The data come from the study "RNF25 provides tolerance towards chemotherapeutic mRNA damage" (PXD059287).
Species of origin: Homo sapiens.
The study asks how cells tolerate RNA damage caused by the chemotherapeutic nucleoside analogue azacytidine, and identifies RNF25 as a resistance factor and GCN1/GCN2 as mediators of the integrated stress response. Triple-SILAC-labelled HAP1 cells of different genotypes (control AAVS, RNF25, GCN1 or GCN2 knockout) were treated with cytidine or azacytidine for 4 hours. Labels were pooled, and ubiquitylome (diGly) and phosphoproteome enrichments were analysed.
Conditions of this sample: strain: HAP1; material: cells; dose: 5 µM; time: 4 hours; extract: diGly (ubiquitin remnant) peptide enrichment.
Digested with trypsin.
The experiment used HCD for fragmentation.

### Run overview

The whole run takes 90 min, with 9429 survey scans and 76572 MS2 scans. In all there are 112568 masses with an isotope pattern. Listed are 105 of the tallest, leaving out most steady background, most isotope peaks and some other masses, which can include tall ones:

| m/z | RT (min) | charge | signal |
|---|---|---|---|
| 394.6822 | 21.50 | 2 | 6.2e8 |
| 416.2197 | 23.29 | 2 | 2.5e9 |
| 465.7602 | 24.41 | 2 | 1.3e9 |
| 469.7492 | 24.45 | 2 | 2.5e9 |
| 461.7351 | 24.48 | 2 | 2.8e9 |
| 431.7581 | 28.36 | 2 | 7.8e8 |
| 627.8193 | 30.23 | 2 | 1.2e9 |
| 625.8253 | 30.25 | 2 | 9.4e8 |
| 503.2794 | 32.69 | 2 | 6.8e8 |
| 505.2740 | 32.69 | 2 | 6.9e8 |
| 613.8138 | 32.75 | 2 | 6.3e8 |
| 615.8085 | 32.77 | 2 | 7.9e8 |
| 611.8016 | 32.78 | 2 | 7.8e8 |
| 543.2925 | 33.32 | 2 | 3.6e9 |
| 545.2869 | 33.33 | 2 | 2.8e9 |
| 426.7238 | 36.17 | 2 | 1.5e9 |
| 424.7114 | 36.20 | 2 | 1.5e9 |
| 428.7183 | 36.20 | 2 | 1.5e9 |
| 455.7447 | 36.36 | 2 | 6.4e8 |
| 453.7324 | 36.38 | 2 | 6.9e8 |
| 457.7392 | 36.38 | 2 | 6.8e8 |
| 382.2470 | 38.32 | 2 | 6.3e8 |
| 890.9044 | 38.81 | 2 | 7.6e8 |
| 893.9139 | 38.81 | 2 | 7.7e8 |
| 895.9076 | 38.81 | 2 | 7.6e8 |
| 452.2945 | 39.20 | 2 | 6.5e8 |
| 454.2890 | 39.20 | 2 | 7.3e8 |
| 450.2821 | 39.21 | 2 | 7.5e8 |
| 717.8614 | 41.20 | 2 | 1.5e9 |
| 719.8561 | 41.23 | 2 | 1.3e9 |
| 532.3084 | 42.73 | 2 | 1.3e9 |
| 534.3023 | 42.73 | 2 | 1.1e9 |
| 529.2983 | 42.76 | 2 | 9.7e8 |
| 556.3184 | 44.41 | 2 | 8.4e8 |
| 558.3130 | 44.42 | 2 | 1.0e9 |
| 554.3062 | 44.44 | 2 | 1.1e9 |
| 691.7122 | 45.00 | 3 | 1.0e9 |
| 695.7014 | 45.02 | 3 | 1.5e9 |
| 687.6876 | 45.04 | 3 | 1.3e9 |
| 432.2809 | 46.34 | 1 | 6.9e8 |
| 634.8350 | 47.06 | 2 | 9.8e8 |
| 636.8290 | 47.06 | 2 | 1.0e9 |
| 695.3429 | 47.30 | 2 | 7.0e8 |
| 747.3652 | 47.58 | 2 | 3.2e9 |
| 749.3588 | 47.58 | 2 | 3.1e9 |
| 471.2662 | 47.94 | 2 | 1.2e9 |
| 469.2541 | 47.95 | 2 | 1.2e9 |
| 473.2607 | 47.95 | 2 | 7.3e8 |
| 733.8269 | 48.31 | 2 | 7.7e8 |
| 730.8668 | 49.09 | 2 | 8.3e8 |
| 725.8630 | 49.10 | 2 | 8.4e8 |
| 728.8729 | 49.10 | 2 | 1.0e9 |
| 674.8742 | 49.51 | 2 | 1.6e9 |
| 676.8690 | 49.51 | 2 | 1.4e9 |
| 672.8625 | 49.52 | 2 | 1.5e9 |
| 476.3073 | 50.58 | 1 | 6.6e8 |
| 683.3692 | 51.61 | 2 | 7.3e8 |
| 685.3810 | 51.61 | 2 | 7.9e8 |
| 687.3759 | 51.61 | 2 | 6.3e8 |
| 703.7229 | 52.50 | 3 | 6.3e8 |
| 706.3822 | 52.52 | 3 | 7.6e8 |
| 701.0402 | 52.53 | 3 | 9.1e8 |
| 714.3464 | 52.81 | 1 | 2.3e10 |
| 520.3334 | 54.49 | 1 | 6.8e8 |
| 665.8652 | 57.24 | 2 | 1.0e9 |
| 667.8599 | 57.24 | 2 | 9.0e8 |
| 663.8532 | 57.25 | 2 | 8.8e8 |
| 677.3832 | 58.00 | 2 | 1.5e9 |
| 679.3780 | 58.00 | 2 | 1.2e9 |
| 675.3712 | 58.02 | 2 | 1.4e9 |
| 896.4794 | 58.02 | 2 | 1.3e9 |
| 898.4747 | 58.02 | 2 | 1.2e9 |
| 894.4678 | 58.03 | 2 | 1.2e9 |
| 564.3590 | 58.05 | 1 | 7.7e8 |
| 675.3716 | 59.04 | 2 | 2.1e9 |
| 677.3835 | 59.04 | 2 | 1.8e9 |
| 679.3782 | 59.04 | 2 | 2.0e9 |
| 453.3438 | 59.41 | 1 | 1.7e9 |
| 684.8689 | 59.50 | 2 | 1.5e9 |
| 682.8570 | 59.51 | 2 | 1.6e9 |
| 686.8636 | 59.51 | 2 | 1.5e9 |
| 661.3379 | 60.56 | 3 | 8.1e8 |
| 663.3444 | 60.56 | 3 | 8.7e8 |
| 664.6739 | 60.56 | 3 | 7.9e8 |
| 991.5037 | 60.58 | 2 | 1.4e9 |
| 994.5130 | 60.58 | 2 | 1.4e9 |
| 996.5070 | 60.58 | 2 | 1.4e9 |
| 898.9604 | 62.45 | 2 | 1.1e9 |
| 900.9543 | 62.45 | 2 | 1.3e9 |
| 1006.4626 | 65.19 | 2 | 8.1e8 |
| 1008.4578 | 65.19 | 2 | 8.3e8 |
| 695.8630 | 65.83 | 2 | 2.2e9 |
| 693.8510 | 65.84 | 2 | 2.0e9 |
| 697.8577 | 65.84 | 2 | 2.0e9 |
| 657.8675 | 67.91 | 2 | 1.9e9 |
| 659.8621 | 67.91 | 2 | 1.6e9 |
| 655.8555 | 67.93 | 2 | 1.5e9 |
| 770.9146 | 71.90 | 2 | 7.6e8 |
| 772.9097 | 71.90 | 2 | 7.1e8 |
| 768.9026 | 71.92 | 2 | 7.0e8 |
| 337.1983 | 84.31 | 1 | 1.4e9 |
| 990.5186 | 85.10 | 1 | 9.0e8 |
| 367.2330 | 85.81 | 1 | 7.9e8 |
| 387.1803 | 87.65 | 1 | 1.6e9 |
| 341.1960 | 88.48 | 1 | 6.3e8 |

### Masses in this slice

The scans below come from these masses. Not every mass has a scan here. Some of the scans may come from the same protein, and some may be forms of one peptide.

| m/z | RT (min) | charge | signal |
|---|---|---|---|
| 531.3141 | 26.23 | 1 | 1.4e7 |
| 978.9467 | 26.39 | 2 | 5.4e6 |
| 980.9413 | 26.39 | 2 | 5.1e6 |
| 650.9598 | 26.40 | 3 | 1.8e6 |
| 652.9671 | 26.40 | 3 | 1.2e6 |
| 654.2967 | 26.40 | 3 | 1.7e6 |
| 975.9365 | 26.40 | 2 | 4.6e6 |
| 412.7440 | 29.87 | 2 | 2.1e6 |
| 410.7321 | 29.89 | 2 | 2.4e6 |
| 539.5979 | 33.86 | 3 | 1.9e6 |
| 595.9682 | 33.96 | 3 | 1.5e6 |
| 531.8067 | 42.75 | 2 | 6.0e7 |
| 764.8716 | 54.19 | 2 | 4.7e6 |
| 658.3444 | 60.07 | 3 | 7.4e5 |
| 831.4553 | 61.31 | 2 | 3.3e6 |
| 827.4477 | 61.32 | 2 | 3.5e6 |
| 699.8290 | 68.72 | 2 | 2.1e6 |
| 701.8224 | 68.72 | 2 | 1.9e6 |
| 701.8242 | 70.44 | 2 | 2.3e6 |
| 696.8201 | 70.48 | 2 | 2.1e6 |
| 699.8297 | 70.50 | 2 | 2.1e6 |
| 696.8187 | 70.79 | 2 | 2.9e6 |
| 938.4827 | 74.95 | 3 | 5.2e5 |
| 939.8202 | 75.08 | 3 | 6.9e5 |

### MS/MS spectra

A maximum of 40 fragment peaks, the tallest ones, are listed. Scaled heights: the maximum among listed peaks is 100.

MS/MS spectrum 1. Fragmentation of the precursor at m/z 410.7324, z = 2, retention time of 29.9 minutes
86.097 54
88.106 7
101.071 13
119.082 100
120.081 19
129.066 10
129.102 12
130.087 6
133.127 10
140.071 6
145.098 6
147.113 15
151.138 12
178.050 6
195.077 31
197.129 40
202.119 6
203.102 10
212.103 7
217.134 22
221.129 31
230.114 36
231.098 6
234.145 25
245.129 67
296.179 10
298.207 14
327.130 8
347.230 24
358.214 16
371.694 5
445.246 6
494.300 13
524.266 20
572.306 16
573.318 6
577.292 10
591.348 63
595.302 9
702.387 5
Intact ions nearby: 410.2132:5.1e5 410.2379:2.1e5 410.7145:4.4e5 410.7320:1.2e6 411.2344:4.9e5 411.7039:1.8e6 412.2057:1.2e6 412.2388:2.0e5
ID: TQPFISK
Chance of being right: 99%
Other possibilities: none found
From: Signal recognition particle subunit SRP54 (SRP54, P61011)
Marked peaks: y1+ at 147.113 | y2+ at 234.145 | y3+ at 347.230 | y4+ at 494.300 | y5+ at 591.348 | y5++ at 296.179 | b2+ at 230.114 | y1-H2O+ at 129.102 | y1-NH3+ at 130.087 | y6-NH3+ at 702.387 | b2-H2O+ at 212.103 | a2+ at 202.119 | internal PFI at 358.214 | internal PFIS at 445.246 | imm. L/I at 86.097 | imm. Q at 101.071 | imm. F at 120.081

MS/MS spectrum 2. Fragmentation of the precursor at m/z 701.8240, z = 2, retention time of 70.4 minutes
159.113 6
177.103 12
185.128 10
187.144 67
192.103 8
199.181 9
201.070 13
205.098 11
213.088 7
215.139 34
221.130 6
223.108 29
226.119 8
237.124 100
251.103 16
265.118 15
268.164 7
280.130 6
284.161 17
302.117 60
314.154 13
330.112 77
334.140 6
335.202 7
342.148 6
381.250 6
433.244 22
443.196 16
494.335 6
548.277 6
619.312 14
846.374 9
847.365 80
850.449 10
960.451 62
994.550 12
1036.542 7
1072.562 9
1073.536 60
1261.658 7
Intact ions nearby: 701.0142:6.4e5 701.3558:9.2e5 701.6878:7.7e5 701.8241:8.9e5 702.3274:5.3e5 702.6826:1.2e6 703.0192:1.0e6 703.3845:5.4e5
ID: TC[+125.0477]LIC[+125.0477]ADTFR[+10.0083]
Chance of being right: 90%
Other possibilities: none found
From: Signal recognition particle subunit SRP54 (SRP54, P61011)
Marked peaks: y1+ at 185.128 | y3+ at 433.244 | y4+ at 548.277 | y5+ at 619.312 | y6+ at 847.365 | y7+ at 960.451 | y8+ at 1073.536 | b2+ at 330.112 | b3+ at 443.196 | a2+ at 302.117 | internal C[+125.0477]L-CO at 314.154 | internal C[+125.0477]L at 342.148

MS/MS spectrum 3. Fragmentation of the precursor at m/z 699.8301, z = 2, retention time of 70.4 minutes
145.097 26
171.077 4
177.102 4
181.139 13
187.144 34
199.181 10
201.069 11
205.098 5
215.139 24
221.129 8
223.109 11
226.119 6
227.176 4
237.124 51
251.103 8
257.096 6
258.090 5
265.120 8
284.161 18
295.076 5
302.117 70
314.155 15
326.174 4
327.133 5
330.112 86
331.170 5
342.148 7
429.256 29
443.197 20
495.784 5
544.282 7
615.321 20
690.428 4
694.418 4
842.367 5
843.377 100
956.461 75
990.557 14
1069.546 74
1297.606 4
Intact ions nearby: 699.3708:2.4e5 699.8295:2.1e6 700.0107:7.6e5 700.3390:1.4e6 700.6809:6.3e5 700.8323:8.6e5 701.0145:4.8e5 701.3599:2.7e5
Against scan 2, this peptide measures about 3.99 Da lighter. Shared peaks include scan 2's b2+ and b3+. Shifted by that mass: scan 2's y1+ to 181.139, y3+ to 429.256, y4+ to 544.282, y5+ to 615.321, y6+ to 843.377.
ID: TC[+125.0477]LIC[+125.0477]ADTFR[+6.0201]
Chance of being right: 90%
Other possibilities: none found
From: Signal recognition particle subunit SRP54 (SRP54, P61011)
Marked peaks: y1+ at 181.139 | y3+ at 429.256 | y4+ at 544.282 | y5+ at 615.321 | y6+ at 843.377 | y7+ at 956.461 | y8+ at 1069.546 | y9+ at 1297.606 | b2+ at 330.112 | b3+ at 443.197 | a2+ at 302.117 | internal LI-CO at 199.181 | internal LI at 227.176 | internal C[+125.0477]L-CO at 314.155 | internal C[+125.0477]L at 342.148

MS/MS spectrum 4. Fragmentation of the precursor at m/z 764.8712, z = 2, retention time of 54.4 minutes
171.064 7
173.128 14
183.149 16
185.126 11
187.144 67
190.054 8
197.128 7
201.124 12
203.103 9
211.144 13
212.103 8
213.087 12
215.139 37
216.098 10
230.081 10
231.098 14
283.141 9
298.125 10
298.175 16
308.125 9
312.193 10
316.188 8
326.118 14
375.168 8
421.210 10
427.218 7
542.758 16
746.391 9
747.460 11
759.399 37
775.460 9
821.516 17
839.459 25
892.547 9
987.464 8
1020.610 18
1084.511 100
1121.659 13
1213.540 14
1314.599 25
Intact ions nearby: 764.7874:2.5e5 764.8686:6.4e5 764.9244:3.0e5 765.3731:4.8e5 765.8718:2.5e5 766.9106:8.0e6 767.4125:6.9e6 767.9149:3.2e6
ID: TLTEPC[+125.0477]PLASESR
Chance of being right: 90%
Other possibilities: none found
From: GPI-anchor transamidase component PIGT (PIGT, Q969N2)
Marked peaks: y7+ at 759.399 | y8+ at 987.464 | y9+ at 1084.511 | y9++ at 542.758 | y11+ at 1314.599 | b2+ at 215.139 | b3+ at 316.188 | b2-H2O+ at 197.128 | b3-H2O+ at 298.175 | b4-H2O+ at 427.218 | a2+ at 187.144 | internal PL-CO at 183.149 | internal TE-CO at 203.103 | internal PL at 211.144 | internal TE-H2O at 213.087 | internal TE at 231.098 | internal PC[+125.0477]-CO at 298.125 | internal PC[+125.0477] at 326.118

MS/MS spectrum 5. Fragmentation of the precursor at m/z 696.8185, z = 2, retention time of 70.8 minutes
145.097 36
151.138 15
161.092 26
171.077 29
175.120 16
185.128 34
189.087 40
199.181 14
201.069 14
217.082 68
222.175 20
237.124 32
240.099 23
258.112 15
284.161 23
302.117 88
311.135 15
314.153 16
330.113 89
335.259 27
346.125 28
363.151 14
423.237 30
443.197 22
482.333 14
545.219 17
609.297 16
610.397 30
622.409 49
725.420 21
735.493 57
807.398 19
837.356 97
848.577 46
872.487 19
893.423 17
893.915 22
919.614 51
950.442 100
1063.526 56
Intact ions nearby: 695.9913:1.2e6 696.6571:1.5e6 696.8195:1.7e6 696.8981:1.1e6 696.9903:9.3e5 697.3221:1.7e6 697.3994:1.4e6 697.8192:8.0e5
Relative to scan 3, the neutral mass is about 6.02 Da lighter. Shared peaks include that scan's b2+ and b3+. Moved by the same mass: scan 3's y1+ to 175.120, y3+ to 423.237, y5+ to 609.297, y6+ to 837.356, y7+ to 950.442.
ID: TC[+125.0477]LIC[+125.0477]ADTFR
Chance of being right: 90%
Other possibilities: none found
From: Signal recognition particle subunit SRP54 (SRP54, P61011)
Marked peaks: y1+ at 175.120 | y3+ at 423.237 | y5+ at 609.297 | y6+ at 837.356 | y7+ at 950.442 | y8+ at 1063.526 | b2+ at 330.113 | b3+ at 443.197 | a2+ at 302.117

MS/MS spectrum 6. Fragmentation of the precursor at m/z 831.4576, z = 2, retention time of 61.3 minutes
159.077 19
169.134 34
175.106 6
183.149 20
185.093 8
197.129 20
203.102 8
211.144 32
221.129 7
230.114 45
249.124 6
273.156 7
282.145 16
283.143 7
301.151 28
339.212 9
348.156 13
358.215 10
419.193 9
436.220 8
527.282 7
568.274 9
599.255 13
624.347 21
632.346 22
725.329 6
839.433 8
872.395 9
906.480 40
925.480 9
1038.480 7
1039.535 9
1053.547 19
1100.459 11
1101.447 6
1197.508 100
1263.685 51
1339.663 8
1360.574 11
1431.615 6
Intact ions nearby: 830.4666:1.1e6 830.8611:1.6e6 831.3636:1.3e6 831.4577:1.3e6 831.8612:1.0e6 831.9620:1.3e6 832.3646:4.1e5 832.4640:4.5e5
ID: TTPVPLFPNENLPSK[+8.0142]
Chance of being right: 85%
Other possibilities: none found
From: La-related protein 6 (LARP6, Q9BRS8)
Marked peaks: y3+ at 339.212 | y8+ at 906.480 | y9+ at 1053.547 | y9++ at 527.282 | y11+ at 1263.685 | y11++ at 632.346 | b2+ at 203.102 | b2-H2O+ at 185.093 | b3-H2O+ at 282.145 | a2+ at 175.106 | internal PLF at 358.215 | internal PNENL at 568.274

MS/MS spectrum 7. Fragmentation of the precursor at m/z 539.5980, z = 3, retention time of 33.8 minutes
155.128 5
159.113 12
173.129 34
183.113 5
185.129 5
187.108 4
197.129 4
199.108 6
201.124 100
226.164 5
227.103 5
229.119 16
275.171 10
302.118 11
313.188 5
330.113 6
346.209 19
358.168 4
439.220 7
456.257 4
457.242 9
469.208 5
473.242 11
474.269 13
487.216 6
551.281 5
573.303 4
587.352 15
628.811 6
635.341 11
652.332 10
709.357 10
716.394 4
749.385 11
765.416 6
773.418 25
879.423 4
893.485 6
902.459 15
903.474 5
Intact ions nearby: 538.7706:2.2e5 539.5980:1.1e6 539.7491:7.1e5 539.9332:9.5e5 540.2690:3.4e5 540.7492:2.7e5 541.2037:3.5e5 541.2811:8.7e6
ID: DLEDK[+114.0429]EGEIQAGAK
Chance of being right: 99%
Other possibilities: none found
From: Isoform 2B of Cytoplasmic dynein 1 intermediate chain 2 (DYNC1I2, Q13409-2) (or a close relative)
Marked peaks: y3+ at 275.171 | y4+ at 346.209 | y5+ at 474.269 | y6+ at 587.352 | y7+ at 716.394 | y8+ at 773.418 | y9+ at 902.459 | b2+ at 229.119 | y5-NH3+ at 457.242 | a2+ at 201.124 | internal IQA at 313.188 | internal EDK[+114.0429]-H2O at 469.208 | internal EDK[+114.0429] at 487.216

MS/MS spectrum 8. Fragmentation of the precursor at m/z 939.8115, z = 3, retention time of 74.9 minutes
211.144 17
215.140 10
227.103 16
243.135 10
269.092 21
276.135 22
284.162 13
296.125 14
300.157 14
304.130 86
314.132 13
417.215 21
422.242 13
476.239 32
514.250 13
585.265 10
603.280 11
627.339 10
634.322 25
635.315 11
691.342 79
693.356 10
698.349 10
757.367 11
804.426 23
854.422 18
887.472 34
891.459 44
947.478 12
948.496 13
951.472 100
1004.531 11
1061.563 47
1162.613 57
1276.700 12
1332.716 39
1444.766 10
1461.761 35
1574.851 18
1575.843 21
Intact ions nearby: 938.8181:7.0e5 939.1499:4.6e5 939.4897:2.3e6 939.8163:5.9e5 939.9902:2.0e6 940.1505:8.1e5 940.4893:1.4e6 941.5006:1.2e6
ID: EAEALLQSMGLTPESPIVPPPM[+15.9949]SPSSK[+8.0142]
Chance of being right: 60%
Other possibilities: none found
From: Isoform 2B of Cytoplasmic dynein 1 intermediate chain 2 (DYNC1I2, Q13409-2), if the peptide is right
Marked peaks: y7+ at 757.367 | y8+ at 854.422 | y9+ at 951.472 | y9++ at 476.239 | b5+ at 514.250 | b6+ at 627.339 | y9-CH4SO+ at 887.472

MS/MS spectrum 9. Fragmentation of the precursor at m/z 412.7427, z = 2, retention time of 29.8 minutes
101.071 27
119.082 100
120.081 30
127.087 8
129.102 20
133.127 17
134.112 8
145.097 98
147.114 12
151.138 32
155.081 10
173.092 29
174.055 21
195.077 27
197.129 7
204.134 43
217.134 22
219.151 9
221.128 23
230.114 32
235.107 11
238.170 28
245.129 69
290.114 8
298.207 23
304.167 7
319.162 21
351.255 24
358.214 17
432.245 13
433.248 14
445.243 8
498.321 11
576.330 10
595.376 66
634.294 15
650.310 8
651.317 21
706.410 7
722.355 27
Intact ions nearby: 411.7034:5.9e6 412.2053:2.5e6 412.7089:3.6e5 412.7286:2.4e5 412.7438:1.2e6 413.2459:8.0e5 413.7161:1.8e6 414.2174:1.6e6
Relative to scan 1, the neutral mass is about 4.02 Da heavier. Recurring here: that scan's b2+. Moved by the same mass: that scan's y1+ to 151.138, y2+ to 238.170, y3+ to 351.255, y4+ to 498.321, y5+ to 595.376.
ID: TQPFISK[+4.0251]
Chance of being right: 99%
Other possibilities: none found
From: Signal recognition particle subunit SRP54 (SRP54, P61011)
Marked peaks: y1+ at 151.138 | y2+ at 238.170 | y3+ at 351.255 | y4+ at 498.321 | y5+ at 595.376 | b2+ at 230.114 | y1-H2O+ at 133.127 | y1-NH3+ at 134.112 | y6-NH3+ at 706.410 | internal PFI at 358.214 | internal PFIS at 445.243 | imm. Q at 101.071 | imm. F at 120.081

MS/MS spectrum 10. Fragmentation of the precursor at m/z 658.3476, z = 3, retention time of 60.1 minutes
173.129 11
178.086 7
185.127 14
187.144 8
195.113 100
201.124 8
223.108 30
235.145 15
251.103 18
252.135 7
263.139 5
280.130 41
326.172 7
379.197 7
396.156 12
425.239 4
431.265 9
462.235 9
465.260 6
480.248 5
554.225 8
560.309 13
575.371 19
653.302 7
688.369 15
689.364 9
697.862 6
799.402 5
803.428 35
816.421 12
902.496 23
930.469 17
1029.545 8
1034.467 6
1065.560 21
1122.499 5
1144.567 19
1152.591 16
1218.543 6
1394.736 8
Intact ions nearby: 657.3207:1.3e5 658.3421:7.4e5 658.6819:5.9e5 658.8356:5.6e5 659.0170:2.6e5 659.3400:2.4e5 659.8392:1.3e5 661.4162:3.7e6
ID: not identified

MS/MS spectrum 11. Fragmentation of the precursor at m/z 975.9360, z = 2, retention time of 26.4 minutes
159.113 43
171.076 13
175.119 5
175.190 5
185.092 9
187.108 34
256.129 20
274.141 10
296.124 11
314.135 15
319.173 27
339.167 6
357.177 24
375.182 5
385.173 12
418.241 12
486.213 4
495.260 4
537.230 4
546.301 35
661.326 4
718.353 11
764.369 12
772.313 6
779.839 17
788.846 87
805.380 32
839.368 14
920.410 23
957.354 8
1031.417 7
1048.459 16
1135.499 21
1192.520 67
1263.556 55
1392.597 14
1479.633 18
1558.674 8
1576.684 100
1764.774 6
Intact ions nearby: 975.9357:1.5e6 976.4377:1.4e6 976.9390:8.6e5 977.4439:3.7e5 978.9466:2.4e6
ID: SVSTPSEAGSQDSGDGAVGSR
Chance of being right: 99%
Other possibilities: none found
From: Isoform 2B of Cytoplasmic dynein 1 intermediate chain 2 (DYNC1I2, Q13409-2) (or a close relative)
Marked peaks: y1+ at 175.119 | y3+ at 319.173 | y4+ at 418.241 | y6+ at 546.301 | y7+ at 661.326 | y8+ at 718.353 | y9+ at 805.380 | y10+ at 920.410 | y11+ at 1048.459 | y12+ at 1135.499 | y13+ at 1192.520 | y14+ at 1263.556 | y15+ at 1392.597 | y16+ at 1479.633 | y17+ at 1576.684 | y17++ at 788.846 | y18++ at 839.368 | y19+ at 1764.774 | b2+ at 187.108 | b3+ at 274.141 | y17-H2O+ at 1558.674 | y17-H2O++ at 779.839 | b3-H2O+ at 256.129 | b4-H2O+ at 357.177 | a2+ at 159.113 | internal PS at 185.092 | internal PSE-H2O at 296.124 | internal PSE at 314.135 | internal PSEA at 385.173

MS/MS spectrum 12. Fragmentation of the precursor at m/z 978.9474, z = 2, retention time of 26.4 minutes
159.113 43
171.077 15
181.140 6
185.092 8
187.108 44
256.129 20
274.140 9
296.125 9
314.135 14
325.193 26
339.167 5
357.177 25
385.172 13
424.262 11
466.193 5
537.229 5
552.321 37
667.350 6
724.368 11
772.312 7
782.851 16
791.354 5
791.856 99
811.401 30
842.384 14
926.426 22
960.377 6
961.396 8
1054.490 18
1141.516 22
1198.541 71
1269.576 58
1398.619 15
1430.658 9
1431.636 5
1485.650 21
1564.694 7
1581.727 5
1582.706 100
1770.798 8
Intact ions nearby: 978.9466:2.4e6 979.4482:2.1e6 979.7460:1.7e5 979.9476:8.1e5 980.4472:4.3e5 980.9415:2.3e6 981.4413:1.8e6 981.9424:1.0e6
Relative to scan 11, this peptide measures about 6.02 Da heavier. Recurring here: scan 11's b2+ and b3+. Moved by the same mass: scan 11's y1+ to 181.140, y3+ to 325.193, y4+ to 424.262, y6+ to 552.321, y7+ to 667.350.
ID: SVSTPSEAGSQDSGDGAVGSR[+6.0201]
Chance of being right: 99%
Other possibilities: none found
From: Isoform 2B of Cytoplasmic dynein 1 intermediate chain 2 (DYNC1I2, Q13409-2) (or a close relative)
Marked peaks: y1+ at 181.140 | y3+ at 325.193 | y4+ at 424.262 | y6+ at 552.321 | y7+ at 667.350 | y8+ at 724.368 | y9+ at 811.401 | y10+ at 926.426 | y11+ at 1054.490 | y12+ at 1141.516 | y13+ at 1198.541 | y14+ at 1269.576 | y15+ at 1398.619 | y16+ at 1485.650 | y17+ at 1582.706 | y17++ at 791.856 | y18++ at 842.384 | y19+ at 1770.798 | b2+ at 187.108 | b3+ at 274.140 | y17-H2O+ at 1564.694 | y17-H2O++ at 782.851 | b3-H2O+ at 256.129 | b4-H2O+ at 357.177 | a2+ at 159.113 | internal PS at 185.092 | internal PSE-H2O at 296.125 | internal PSE at 314.135 | internal PSEA at 385.172

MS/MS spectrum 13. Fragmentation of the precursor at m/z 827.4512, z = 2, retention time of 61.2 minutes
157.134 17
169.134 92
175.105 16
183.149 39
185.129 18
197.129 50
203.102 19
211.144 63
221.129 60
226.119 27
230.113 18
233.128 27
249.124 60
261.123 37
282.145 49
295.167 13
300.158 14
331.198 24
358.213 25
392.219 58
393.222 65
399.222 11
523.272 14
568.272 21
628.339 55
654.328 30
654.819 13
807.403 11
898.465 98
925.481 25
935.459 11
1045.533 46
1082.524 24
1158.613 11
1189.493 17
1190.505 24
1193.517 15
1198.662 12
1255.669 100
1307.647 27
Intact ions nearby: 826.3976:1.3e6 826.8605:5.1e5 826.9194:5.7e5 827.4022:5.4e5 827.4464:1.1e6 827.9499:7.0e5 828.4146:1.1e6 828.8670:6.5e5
Compared with scan 6, this peptide measures about 8.01 Da lighter. Shared peaks include that scan's b2+. Moved by the same mass, divided by the ion's charge: that scan's y3+ to 331.198, y8+ to 898.465, y9+ to 1045.533, y9++ to 523.272, y11+ to 1255.669.
ID: TTPVPLFPNENLPSK
Chance of being right: 99%
Other possibilities: none found
From: La-related protein 6 (LARP6, Q9BRS8)
Marked peaks: y3+ at 331.198 | y8+ at 898.465 | y9+ at 1045.533 | y9++ at 523.272 | y10+ at 1158.613 | y11+ at 1255.669 | y11++ at 628.339 | b2+ at 203.102 | b3+ at 300.158 | b4+ at 399.222 | b3-H2O+ at 282.145 | a2+ at 175.105 | internal PLF at 358.213 | internal PNENL at 568.272

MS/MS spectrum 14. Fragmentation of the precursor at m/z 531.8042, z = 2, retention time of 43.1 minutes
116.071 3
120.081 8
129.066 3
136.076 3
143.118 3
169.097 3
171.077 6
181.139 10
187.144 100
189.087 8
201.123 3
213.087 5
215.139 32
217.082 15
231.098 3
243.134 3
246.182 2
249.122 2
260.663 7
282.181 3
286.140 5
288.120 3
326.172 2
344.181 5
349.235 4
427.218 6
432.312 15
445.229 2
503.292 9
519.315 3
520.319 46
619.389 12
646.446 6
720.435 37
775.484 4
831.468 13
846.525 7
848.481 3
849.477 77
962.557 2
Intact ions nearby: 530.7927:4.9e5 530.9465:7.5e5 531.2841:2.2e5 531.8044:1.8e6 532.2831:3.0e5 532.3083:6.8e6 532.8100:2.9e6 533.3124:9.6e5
ID: TDAETLPALK[+4.0251]
Chance of being right: 65%
Other possibilities: none found
From: Bifunctional 3'-phosphoadenosine 5'-phosphosulfate synthase 1 (PAPSS1, O43252), if the peptide is right
Marked peaks: y4+ at 432.312 | y6+ at 646.446 | y7+ at 775.484 | y8+ at 846.525 | b2+ at 217.082 | b3+ at 288.120 | a2+ at 189.087

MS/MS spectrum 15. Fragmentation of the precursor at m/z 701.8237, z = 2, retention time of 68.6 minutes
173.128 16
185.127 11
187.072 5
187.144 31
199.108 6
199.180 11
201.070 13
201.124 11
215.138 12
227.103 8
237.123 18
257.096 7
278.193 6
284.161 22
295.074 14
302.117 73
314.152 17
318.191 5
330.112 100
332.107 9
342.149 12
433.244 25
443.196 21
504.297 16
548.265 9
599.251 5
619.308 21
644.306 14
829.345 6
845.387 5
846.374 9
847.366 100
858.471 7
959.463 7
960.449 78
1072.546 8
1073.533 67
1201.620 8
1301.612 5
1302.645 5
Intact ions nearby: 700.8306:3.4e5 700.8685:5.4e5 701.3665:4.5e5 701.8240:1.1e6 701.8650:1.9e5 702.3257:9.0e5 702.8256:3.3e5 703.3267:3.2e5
The same precursor as scan 2, but 2 min earlier. The peaks in common include scan 2's b2+, b3+, y1+, y3+, y5+, y6+, y7+ and y8+.
ID: TC[+125.0477]LIC[+125.0477]ADTFR[+10.0083]
Chance of being right: 90%
Other possibilities: none found
From: Signal recognition particle subunit SRP54 (SRP54, P61011)
Marked peaks: y1+ at 185.127 | y3+ at 433.244 | y5+ at 619.308 | y6+ at 847.366 | y7+ at 960.449 | y8+ at 1073.533 | b2+ at 330.112 | b3+ at 443.196 | a2+ at 302.117 | internal AD at 187.072 | internal C[+125.0477]L-CO at 314.152 | internal C[+125.0477]L at 342.149

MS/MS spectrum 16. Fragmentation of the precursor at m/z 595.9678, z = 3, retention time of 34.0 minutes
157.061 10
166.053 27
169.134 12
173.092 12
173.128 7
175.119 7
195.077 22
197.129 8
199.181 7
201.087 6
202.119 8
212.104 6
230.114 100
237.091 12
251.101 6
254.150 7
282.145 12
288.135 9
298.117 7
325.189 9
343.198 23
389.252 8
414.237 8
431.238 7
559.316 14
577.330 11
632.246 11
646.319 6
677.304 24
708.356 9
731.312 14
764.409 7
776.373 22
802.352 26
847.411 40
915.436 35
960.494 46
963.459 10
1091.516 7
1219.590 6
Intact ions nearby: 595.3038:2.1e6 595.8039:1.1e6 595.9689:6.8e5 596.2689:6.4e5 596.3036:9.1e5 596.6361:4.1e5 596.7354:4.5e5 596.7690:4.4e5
ID: EAVAPVQEESDLEKK[+114.0429]
Chance of being right: 55%
Other possibilities: EAVAPVQEESDLEK[+114.0429]K (35%)
From: Isoform 2B of Cytoplasmic dynein 1 intermediate chain 2 (DYNC1I2, Q13409-2) (or a close relative)
Marked peaks (top candidate): y2+ at 389.252 | y8+ at 1091.516 | y9+ at 1219.590 | y11++ at 708.356 | b2+ at 201.087 | b3-H2O+ at 282.145 | a2+ at 173.092

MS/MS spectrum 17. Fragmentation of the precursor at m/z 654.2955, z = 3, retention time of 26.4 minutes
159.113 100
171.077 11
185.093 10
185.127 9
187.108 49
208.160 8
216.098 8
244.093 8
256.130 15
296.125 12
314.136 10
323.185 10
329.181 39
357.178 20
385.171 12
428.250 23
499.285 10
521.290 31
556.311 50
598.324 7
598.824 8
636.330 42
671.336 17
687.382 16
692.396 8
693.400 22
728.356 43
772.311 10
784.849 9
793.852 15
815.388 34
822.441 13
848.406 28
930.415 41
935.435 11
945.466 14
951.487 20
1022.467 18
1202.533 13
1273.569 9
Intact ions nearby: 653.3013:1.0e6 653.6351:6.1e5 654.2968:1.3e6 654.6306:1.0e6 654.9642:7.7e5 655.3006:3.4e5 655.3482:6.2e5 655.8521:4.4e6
Against scan 11, this peptide measures about 10.01 Da heavier. The peaks in common include scan 11's b2+. Shifted by that mass: scan 11's y1+ to 185.127, y3+ to 329.181, y4+ to 428.250, y6+ to 556.311, y7+ to 671.336.
ID: SVSTPSEAGSQDSGDGAVGSR[+10.0083]
Chance of being right: 99%
Other possibilities: none found
From: Isoform 2B of Cytoplasmic dynein 1 intermediate chain 2 (DYNC1I2, Q13409-2) (or a close relative)
Marked peaks: y1+ at 185.127 | y3+ at 329.181 | y4+ at 428.250 | y5+ at 499.285 | y6+ at 556.311 | y7+ at 671.336 | y8+ at 728.356 | y9+ at 815.388 | y10+ at 930.415 | y13+ at 1202.533 | y14+ at 1273.569 | y17++ at 793.852 | b2+ at 187.108 | y17-H2O++ at 784.849 | b3-H2O+ at 256.130 | b4-H2O+ at 357.178 | a2+ at 159.113 | internal PS at 185.093 | internal SQ at 216.098 | internal QD at 244.093 | internal PSE-H2O at 296.125 | internal PSE at 314.136 | internal PSEA at 385.171

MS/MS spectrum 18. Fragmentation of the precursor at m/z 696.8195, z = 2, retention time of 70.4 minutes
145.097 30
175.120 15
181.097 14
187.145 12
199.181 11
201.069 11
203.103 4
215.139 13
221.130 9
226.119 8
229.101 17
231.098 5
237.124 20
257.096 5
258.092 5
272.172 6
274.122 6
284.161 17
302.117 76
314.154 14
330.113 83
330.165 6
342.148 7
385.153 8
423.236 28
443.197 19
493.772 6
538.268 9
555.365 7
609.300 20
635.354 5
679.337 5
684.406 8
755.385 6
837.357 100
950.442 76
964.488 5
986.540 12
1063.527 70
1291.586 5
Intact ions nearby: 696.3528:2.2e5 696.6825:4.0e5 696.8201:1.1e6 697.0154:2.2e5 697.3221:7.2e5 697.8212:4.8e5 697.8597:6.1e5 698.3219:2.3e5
Same precursor as scan 5 and at about the same time. The peaks in common include that scan's b2+, b3+, y1+, y3+, y5+, y6+, y7+ and y8+.
ID: TC[+125.0477]LIC[+125.0477]ADTFR
Chance of being right: 90%
Other possibilities: none found
From: Signal recognition particle subunit SRP54 (SRP54, P61011)
Marked peaks: y1+ at 175.120 | y3+ at 423.236 | y4+ at 538.268 | y5+ at 609.300 | y6+ at 837.357 | y7+ at 950.442 | y8+ at 1063.527 | y9+ at 1291.586 | b2+ at 330.113 | b3+ at 443.197 | a2+ at 302.117 | internal C[+125.0477]L-CO at 314.154 | internal C[+125.0477]L at 342.148

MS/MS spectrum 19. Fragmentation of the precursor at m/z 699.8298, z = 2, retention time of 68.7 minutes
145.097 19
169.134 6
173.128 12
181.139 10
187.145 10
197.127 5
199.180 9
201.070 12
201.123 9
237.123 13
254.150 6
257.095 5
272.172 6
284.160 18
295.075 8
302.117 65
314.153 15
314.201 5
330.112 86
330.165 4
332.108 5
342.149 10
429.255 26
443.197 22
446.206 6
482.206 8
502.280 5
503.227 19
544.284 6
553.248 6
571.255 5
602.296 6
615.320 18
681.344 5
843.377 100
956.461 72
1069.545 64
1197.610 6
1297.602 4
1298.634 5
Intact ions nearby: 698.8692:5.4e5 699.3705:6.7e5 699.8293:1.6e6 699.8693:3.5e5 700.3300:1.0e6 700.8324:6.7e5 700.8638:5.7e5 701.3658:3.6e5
The same precursor as scan 3, but 2 min earlier. Recurring here: scan 3's y1+, y3+, y4+, y5+, y6+, y7+, y8+ and y9+.
ID: TC[+125.0477]LIC[+125.0477]ADTFR[+6.0201]
Chance of being right: 90%
Other possibilities: none found
From: Signal recognition particle subunit SRP54 (SRP54, P61011)
Marked peaks: y1+ at 181.139 | y3+ at 429.255 | y4+ at 544.284 | y5+ at 615.320 | y6+ at 843.377 | y7+ at 956.461 | y8+ at 1069.545 | y9+ at 1297.602 | b2+ at 330.112 | b3+ at 443.197 | a2+ at 302.117 | internal C[+125.0477]L-CO at 314.153 | internal C[+125.0477]L at 342.149

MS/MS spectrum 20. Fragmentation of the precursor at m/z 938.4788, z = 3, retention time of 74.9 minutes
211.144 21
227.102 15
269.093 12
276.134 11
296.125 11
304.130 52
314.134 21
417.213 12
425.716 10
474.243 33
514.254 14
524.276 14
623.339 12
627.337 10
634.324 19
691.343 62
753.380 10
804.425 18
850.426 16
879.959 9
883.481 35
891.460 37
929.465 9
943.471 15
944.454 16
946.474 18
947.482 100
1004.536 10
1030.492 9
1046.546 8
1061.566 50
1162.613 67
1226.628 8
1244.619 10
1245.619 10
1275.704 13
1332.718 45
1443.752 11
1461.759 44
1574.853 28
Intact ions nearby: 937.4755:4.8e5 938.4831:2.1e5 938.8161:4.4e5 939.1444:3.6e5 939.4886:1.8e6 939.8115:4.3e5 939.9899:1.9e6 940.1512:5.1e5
ID: EAEALLQSMGLTPESPIVPPPM[+15.9949]SPSSK[+4.0251]
Chance of being right: 90%
Other possibilities: none found
From: Isoform 2B of Cytoplasmic dynein 1 intermediate chain 2 (DYNC1I2, Q13409-2)
Marked peaks: y7+ at 753.380 | y8+ at 850.426 | y8++ at 425.716 | y9+ at 947.482 | y9++ at 474.243 | y10+ at 1046.546 | b5+ at 514.254 | b6+ at 627.337 | b10+ at 1030.492 | b12+ at 1244.619 | y9-H2O+ at 929.465 | y17-H2O++ at 883.481 | b12-H2O+ at 1226.628 | internal PES-H2O at 296.125 | internal PES at 314.134 | internal PESPIV at 623.339 | b12+ isotope at 1245.619

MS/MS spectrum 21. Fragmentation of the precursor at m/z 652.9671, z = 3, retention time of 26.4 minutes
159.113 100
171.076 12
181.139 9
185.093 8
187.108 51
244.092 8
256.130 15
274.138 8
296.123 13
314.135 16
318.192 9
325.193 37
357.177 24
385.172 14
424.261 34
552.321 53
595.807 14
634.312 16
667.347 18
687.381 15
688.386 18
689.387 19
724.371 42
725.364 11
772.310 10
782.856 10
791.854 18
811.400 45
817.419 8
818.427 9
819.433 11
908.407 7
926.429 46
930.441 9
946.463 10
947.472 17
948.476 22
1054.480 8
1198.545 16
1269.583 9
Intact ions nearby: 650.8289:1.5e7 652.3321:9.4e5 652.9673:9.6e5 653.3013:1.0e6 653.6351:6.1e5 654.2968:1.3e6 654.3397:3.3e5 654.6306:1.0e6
The same neutral mass as scan 12, at another charge and at about the same time. Shared peaks include scan 12's y7+, y8+, y9+, y10+, y11+, y13+, y14+ and y17++.
ID: SVSTPSEAGSQDSGDGAVGSR[+6.0201]
Chance of being right: 99%
Other possibilities: none found
From: Isoform 2B of Cytoplasmic dynein 1 intermediate chain 2 (DYNC1I2, Q13409-2) (or a close relative)
Marked peaks: y1+ at 181.139 | y3+ at 325.193 | y4+ at 424.261 | y6+ at 552.321 | y7+ at 667.347 | y8+ at 724.371 | y9+ at 811.400 | y10+ at 926.429 | y11+ at 1054.480 | y13+ at 1198.545 | y14+ at 1269.583 | y17++ at 791.854 | b2+ at 187.108 | b3+ at 274.138 | y10-H2O+ at 908.407 | y17-H2O++ at 782.856 | b3-H2O+ at 256.130 | b4-H2O+ at 357.177 | a2+ at 159.113 | internal PS at 185.093 | internal QD at 244.092 | internal PSE-H2O at 296.123 | internal PSE at 314.135 | internal PSEA at 385.172

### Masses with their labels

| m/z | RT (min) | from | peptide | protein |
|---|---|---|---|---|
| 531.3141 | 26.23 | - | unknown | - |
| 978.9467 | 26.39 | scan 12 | SVSTPSEAGSQDSGDGAVGSR[+6.0201] | DYNC1I2 (or a close relative) |
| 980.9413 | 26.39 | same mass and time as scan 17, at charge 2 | SVSTPSEAGSQDSGDGAVGSR[+10.0083] | DYNC1I2 (or a close relative) |
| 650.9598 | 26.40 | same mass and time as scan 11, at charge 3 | SVSTPSEAGSQDSGDGAVGSR | DYNC1I2 (or a close relative) |
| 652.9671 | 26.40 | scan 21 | SVSTPSEAGSQDSGDGAVGSR[+6.0201] | DYNC1I2 (or a close relative) |
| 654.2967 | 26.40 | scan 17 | SVSTPSEAGSQDSGDGAVGSR[+10.0083] | DYNC1I2 (or a close relative) |
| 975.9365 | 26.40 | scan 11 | SVSTPSEAGSQDSGDGAVGSR | DYNC1I2 (or a close relative) |
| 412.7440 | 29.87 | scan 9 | TQPFISK[+4.0251] | SRP54 |
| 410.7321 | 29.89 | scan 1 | TQPFISK | SRP54 |
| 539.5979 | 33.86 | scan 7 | DLEDK[+114.0429]EGEIQAGAK | DYNC1I2 (or a close relative) |
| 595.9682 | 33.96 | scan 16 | EAVAPVQEESDLEKK[+114.0429] (site uncertain) | DYNC1I2 (or a close relative) |
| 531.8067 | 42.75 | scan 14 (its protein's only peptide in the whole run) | TDAETLPALK[+4.0251] (uncertain) | PAPSS1, if the peptide is right (rests on one peptide) |
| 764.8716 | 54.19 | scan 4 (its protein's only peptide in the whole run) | TLTEPC[+125.0477]PLASESR | PIGT (rests on one peptide) |
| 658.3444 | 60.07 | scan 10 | unknown | - |
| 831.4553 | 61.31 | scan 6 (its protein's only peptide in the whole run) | TTPVPLFPNENLPSK[+8.0142] | LARP6 (rests on one peptide) |
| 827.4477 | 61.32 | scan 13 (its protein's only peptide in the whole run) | TTPVPLFPNENLPSK | LARP6 (rests on one peptide) |
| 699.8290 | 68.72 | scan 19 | TC[+125.0477]LIC[+125.0477]ADTFR[+6.0201] | SRP54 |
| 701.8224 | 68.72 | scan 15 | TC[+125.0477]LIC[+125.0477]ADTFR[+10.0083] | SRP54 |
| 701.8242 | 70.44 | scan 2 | TC[+125.0477]LIC[+125.0477]ADTFR[+10.0083] | SRP54 |
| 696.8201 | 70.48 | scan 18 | TC[+125.0477]LIC[+125.0477]ADTFR | SRP54 |
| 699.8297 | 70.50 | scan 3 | TC[+125.0477]LIC[+125.0477]ADTFR[+6.0201] | SRP54 |
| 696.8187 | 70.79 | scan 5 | TC[+125.0477]LIC[+125.0477]ADTFR | SRP54 |
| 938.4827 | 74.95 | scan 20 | EAEALLQSMGLTPESPIVPPPM[+15.9949]SPSSK[+4.0251] | DYNC1I2 |
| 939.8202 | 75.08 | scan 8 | EAEALLQSMGLTPESPIVPPPM[+15.9949]SPSSK[+8.0142] (uncertain) | DYNC1I2, if the peptide is right |

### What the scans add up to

- Scans 1, 2, 3, 5, 9, 15, 18 and 19: 2 peptides of Signal recognition particle subunit SRP54 (SRP54, P61011). These scans cover residues 132-141 and 287-293 of its 504 residues.
- Scans 7, 11, 12, 16, 17, 20 and 21: 4 peptides of Isoform 2B of Cytoplasmic dynein 1 intermediate chain 2 (DYNC1I2, Q13409-2). These scans cover residues 42-56, 59-106 and 245-258 of its 632 residues. 3 of the peptides could also come from a close relative. Scan 8 may belong here too.